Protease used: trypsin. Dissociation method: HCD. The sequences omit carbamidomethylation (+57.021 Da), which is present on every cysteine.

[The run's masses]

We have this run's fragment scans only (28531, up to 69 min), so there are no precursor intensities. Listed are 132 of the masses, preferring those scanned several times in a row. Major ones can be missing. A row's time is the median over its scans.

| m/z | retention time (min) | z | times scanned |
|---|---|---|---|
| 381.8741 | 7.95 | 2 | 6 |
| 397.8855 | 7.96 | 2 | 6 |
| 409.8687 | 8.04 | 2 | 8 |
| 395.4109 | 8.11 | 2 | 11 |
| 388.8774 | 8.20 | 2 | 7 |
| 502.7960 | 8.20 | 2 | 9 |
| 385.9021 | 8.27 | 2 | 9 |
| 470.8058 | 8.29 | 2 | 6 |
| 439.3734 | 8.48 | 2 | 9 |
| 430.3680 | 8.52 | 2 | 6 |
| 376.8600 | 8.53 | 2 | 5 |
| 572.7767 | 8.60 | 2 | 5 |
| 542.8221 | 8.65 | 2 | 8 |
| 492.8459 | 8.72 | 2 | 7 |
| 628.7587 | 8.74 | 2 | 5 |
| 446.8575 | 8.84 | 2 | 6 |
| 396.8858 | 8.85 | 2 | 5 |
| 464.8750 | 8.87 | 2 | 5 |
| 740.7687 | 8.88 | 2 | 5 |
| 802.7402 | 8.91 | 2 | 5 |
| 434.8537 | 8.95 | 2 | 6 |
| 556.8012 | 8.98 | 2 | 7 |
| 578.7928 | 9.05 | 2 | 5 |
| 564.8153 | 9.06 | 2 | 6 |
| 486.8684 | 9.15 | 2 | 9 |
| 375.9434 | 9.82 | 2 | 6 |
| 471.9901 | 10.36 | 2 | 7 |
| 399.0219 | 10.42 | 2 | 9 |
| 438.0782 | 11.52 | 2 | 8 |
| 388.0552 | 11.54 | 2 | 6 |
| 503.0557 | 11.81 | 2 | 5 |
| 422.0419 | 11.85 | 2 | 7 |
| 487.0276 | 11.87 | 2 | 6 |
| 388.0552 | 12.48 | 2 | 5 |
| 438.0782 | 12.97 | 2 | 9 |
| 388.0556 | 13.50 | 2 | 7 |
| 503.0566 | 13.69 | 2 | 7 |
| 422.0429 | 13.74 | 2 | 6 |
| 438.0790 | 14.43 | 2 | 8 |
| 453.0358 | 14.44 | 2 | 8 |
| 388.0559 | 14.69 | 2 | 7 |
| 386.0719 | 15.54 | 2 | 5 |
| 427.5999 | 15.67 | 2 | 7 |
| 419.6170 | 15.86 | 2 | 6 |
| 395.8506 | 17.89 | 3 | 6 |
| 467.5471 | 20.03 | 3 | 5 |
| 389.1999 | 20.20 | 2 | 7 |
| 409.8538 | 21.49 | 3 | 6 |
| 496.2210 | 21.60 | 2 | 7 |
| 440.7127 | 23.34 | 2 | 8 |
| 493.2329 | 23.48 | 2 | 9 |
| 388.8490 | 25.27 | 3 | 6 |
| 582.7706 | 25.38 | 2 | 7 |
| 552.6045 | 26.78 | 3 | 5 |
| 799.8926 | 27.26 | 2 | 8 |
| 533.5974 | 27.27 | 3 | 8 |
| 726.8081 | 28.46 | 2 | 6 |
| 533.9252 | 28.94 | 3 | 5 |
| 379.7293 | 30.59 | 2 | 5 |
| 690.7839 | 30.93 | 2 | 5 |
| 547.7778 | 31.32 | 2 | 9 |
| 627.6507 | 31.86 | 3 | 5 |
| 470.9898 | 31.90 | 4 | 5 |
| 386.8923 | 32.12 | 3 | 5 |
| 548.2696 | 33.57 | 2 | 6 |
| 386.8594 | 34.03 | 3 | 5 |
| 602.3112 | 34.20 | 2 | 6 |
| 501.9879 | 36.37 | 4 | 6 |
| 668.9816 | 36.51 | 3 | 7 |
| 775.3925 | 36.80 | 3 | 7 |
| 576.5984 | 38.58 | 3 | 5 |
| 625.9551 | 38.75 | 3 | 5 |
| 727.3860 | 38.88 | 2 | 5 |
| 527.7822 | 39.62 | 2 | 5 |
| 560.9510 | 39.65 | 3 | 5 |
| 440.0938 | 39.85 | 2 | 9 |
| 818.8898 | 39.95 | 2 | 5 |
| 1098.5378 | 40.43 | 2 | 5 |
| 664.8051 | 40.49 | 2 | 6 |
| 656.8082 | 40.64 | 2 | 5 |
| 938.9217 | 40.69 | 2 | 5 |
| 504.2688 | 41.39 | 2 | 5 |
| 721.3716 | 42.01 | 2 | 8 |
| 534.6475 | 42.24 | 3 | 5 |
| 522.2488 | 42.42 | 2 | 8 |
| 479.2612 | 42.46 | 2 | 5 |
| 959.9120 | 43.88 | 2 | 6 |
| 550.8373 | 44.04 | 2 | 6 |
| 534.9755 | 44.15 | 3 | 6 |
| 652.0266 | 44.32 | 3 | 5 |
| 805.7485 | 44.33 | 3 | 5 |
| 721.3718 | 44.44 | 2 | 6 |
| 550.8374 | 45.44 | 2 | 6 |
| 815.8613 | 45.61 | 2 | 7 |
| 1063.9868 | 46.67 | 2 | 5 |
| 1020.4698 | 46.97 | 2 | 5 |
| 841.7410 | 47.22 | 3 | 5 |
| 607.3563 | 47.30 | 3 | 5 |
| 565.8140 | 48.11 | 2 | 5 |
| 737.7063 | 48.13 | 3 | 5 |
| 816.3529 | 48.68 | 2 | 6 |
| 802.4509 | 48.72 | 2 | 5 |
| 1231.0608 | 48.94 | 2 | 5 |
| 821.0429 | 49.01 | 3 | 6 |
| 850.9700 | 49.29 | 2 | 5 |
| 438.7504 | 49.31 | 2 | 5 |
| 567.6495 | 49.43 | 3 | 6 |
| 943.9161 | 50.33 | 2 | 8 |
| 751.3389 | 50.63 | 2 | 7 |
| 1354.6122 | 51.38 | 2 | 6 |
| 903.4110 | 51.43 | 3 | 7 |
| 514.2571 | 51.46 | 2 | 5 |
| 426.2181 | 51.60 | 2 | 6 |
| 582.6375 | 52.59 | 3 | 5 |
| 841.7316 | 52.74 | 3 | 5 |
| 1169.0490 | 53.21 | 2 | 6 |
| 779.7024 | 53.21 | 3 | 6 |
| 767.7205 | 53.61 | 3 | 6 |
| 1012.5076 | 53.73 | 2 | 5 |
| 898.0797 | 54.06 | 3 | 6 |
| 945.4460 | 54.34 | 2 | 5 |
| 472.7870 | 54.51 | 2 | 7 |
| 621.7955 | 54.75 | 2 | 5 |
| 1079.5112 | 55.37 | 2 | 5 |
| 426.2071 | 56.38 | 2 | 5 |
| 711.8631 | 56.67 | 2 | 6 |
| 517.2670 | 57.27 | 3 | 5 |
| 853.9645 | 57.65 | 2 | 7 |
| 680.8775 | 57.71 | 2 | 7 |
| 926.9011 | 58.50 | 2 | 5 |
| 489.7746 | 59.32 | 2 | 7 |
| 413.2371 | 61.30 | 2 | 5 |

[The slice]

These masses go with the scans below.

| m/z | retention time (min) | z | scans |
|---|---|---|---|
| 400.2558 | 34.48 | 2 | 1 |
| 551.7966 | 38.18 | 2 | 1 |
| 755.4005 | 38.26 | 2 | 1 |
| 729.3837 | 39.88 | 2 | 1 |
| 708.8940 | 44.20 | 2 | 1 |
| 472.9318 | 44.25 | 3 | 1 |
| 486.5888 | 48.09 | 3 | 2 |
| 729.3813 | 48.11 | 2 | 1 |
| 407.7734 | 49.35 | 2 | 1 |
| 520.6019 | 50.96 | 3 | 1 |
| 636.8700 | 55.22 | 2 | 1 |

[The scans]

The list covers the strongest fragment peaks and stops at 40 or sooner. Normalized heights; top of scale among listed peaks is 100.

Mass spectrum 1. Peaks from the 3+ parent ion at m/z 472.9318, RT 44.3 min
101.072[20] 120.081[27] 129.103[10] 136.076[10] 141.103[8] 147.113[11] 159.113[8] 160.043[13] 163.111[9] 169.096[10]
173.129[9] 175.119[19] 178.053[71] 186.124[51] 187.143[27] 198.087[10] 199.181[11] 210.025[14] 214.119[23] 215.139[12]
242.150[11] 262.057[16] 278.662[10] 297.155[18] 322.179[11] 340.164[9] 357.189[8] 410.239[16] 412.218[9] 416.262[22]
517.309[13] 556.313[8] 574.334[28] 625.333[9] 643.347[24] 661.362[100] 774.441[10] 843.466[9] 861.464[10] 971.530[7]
Best match: NVTIQSISGTGALR, 99%
Annotated peaks:
101.072  imm(Q)
175.119  y1
186.124  a2
187.143  internal TI-CO
214.119  b2
215.139  internal TI
242.150  internal IQ
278.662  y6-H2O(2+)
297.155  b3-H2O
322.179  y7-H2O(2+)
410.239  b4-H2O
416.262  y4
517.309  y5
556.313  b5
574.334  y6
625.333  b6-H2O
643.347  b6
661.362  y7
774.441  y8
843.466  b8
861.464  y9
971.530  y10-H2O

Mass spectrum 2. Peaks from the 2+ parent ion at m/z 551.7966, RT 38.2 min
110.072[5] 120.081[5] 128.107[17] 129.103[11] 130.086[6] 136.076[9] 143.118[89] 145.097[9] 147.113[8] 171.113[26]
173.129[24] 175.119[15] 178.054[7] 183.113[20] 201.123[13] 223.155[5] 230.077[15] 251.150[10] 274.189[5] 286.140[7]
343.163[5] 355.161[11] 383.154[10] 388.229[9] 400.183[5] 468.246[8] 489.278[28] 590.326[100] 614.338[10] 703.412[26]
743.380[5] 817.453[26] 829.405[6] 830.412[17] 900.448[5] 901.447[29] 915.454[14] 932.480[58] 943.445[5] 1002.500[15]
Best match: GIDNLTTNVR, 99%
Annotated peaks:
143.118  a2
171.113  b2
175.119  y1
230.077  internal DN
274.189  y2
286.140  b3
343.163  internal IDN
383.154  b4-NH3
388.229  y3
400.183  b4
489.278  y4
590.326  y5
703.412  y6
817.453  y7
829.405  b8
915.454  y8-NH3
932.480  y8

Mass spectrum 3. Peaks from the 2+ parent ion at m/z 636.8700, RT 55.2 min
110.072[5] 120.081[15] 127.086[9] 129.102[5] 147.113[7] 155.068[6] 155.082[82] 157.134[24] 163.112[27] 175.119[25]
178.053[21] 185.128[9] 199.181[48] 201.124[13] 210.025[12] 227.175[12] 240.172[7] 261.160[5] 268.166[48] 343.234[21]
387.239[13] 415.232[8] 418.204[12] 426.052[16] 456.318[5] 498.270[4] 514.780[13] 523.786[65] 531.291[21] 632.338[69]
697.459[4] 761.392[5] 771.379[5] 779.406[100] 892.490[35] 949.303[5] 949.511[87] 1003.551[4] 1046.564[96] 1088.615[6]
Best match: LIPGLFTINER, 99%
Annotated peaks:
120.081  imm(F)
127.086  internal PG-CO
155.082  internal PG
175.119  y1
199.181  a2
227.175  b2
261.160  internal LF
268.166  internal IPG
415.232  internal PGLF
418.204  y3
514.780  y9-H2O(2+)
523.786  y9(2+)
531.291  y4
632.338  y5
761.392  y6-H2O
779.406  y6
892.490  y7
949.511  y8
1046.564  y9

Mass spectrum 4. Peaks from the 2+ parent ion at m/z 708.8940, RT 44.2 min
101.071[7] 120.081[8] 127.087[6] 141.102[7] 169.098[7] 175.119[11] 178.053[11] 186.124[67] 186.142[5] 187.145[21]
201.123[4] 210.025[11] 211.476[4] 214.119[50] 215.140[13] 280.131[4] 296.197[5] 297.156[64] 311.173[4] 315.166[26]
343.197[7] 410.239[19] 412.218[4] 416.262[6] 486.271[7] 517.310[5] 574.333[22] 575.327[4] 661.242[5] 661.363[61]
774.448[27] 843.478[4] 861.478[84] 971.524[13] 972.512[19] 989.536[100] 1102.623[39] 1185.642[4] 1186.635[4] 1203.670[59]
Same neutral mass as scan 1, in a different charge state and at about the same time. Shared peaks include scan 1's b2, y1, y4, y5, y6, y7, y8 and y9.
Best match: NVTIQSISGTGALR, 99%
Annotated peaks:
101.071  imm(Q)
175.119  y1
186.124  a2
187.145  internal TI-CO
201.123  internal VT
214.119  b2
215.140  internal TI
297.156  b3-H2O
315.166  b3
343.197  internal TIQ
410.239  b4-H2O
416.262  y4
486.271  y10-H2O(2+)
517.310  y5
574.333  y6
661.363  y7
774.448  y8
861.478  y9
971.524  y10-H2O
972.512  y10-NH3
989.536  y10
1102.623  y11
1186.635  y12-NH3
1203.670  y12

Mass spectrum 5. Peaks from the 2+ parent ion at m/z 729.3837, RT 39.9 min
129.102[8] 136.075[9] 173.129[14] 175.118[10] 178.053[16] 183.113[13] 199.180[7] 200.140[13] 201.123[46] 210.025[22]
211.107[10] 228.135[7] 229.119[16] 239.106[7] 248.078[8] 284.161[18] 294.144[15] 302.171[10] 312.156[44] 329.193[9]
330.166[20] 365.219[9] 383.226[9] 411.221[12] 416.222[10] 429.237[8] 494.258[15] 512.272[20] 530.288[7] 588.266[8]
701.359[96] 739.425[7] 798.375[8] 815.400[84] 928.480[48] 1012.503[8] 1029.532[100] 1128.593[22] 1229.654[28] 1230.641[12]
Best match: EVTVTINPTSSPGR, 99%
Annotated peaks:
175.118  y1
200.140  internal IN-CO
201.123  a2
211.107  b2-H2O
228.135  internal IN
229.119  b2
302.171  a3
312.156  b3-H2O
329.193  y3
330.166  b3
411.221  b4-H2O
416.222  y4
429.237  b4
512.272  b5-H2O
530.288  b5
701.359  y7
798.375  y8-NH3
815.400  y8
928.480  y9
1012.503  y10-NH3
1029.532  y10
1128.593  y11
1229.654  y12

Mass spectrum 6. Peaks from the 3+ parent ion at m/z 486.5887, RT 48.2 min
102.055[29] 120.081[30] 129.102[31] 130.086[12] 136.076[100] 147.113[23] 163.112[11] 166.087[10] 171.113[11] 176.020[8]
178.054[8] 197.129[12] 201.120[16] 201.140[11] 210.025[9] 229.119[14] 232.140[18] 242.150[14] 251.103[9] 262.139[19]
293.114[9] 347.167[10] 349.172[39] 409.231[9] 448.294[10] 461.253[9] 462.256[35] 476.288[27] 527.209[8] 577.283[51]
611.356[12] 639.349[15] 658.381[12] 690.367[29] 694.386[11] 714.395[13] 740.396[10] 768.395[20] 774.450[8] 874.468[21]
Best match: KISFYELDLSDK, 99%
Annotated peaks:
102.055  imm(E)
120.081  imm(F)
129.102  y1-H2O
130.086  y1-NH3
136.076  imm(Y)
147.113  y1
166.087  y3-H2O(2+)
229.119  internal LD
262.139  y2
293.114  internal YE
349.172  y3
448.294  a4
462.256  y4
476.288  b4
577.283  y5
611.356  a5
639.349  b5
690.367  y6
740.396  a6
768.395  b6

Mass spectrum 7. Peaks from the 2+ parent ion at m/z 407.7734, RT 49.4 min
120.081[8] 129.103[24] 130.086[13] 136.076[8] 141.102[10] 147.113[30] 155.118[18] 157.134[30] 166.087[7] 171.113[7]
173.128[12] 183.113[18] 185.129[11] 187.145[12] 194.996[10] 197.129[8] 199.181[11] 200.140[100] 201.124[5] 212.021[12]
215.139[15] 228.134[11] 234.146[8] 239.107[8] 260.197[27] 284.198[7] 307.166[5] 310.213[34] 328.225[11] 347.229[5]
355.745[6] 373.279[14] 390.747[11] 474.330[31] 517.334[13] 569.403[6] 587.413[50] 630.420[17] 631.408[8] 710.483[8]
Best match: NILTLIK, 90%
Annotated peaks:
129.103  y1-H2O
130.086  y1-NH3
147.113  y1
187.145  internal LT-CO
197.129  internal LT-H2O
200.140  a2
215.139  internal LT
228.134  b2
260.197  y2
310.213  internal ILT-H2O
328.225  internal ILT
373.279  y3
474.330  y4
569.403  y5-H2O
587.413  y5

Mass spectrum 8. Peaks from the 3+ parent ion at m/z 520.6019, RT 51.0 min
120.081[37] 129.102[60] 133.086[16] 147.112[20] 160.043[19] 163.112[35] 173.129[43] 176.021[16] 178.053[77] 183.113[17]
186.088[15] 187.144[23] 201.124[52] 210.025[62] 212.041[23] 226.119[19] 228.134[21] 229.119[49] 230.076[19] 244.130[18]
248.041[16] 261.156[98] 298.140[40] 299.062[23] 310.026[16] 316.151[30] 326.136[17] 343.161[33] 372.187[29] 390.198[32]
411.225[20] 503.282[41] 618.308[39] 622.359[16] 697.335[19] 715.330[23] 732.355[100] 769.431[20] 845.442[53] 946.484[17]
Best match: IDSLNATLNDLENK, 99%
Annotated peaks:
129.102  y1-H2O
147.112  y1
186.088  internal NA
201.124  a2
228.134  internal LN
229.119  b2
230.076  internal ND
244.130  y2-NH3
261.156  y2
298.140  b3-H2O
316.151  b3
343.161  internal LND
372.187  y3-H2O
390.198  y3
411.225  b4-H2O
503.282  y4
618.308  y5
715.330  y6-NH3
732.355  y6
845.442  y7
946.484  y8

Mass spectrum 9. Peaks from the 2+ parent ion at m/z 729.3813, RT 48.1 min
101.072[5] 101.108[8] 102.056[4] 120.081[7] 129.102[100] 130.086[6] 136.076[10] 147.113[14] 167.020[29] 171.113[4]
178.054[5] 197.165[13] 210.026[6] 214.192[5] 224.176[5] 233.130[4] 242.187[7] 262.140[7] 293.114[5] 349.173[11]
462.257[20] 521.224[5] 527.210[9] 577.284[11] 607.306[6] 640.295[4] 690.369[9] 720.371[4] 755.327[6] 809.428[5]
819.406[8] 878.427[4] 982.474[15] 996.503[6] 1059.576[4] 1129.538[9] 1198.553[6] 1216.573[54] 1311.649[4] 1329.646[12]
The same neutral mass as scan 6, in a different charge state and at about the same time. Recurring here: scan 6's y1, y2, y3, y4, y5 and y6.
Best match: KISFYELDLSDK, 99%
Annotated peaks:
101.108  a1
102.056  imm(E)
120.081  imm(F)
129.102  y1-H2O
130.086  y1-NH3
136.076  imm(Y)
147.113  y1
214.192  a2
224.176  b2-H2O
242.187  b2
262.140  y2
293.114  internal YE
349.173  y3
462.257  y4
521.224  internal YELD
577.284  y5
690.369  y6
720.371  precursor-H2O(2+)
819.406  y7
982.474  y8
996.503  b8
1129.538  y9
1216.573  y10
1311.649  b11

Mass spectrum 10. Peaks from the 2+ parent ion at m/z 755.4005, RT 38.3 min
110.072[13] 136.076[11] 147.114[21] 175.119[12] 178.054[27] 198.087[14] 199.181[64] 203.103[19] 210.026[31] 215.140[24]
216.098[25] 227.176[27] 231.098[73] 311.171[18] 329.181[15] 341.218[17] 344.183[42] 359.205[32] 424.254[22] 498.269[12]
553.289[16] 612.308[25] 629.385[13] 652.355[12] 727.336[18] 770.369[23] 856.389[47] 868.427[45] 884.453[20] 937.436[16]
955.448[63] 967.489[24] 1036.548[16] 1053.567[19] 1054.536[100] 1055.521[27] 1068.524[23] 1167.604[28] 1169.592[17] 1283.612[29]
Best match: LINTLVEDGGHVDK, 99%
Annotated peaks:
110.072  imm(H)
147.114  y1
198.087  internal NT-H2O
199.181  a2
215.140  internal TL
216.098  internal NT
227.176  b2
311.171  internal INT-H2O
329.181  internal INT
341.218  b3
344.183  y3-NH3
424.254  b4-H2O
498.269  y4
612.308  y6
727.336  y7
856.389  y8
937.436  y9-H2O
955.448  y9
1068.524  y10
1169.592  y11
1283.612  y12

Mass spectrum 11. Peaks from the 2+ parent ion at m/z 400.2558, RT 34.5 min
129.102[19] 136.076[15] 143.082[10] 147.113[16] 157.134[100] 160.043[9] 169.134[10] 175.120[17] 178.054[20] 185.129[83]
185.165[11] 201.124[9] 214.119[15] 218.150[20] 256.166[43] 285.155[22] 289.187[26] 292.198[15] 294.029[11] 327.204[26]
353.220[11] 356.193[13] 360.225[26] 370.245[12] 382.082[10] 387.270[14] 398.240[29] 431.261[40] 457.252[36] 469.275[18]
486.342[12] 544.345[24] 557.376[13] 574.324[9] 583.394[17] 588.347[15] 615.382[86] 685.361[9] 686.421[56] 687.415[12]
Best match: LAALAAAAK, 99%
Annotated peaks:
129.102  y1-H2O
143.082  internal AA
147.113  y1
157.134  a2
185.129  b2
201.124  y2-NH3
214.119  internal AAA
218.150  y2
256.166  b3
285.155  internal AAAA
289.187  y3
327.204  internal AALA
360.225  y4
431.261  y5
544.345  y6
615.382  y7
686.421  y8

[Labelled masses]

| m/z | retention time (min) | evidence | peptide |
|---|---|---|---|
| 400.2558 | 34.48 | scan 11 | LAALAAAAK |
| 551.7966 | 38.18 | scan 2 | GIDNLTTNVR |
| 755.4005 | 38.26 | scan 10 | LINTLVEDGGHVDK |
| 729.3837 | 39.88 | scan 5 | EVTVTINPTSSPGR |
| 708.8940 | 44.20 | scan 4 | NVTIQSISGTGALR |
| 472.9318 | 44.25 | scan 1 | NVTIQSISGTGALR |
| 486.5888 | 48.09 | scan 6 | KISFYELDLSDK |
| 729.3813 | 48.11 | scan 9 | KISFYELDLSDK |
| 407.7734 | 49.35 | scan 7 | NILTLIK |
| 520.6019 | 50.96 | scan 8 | IDSLNATLNDLENK |
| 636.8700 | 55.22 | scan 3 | LIPGLFTINER |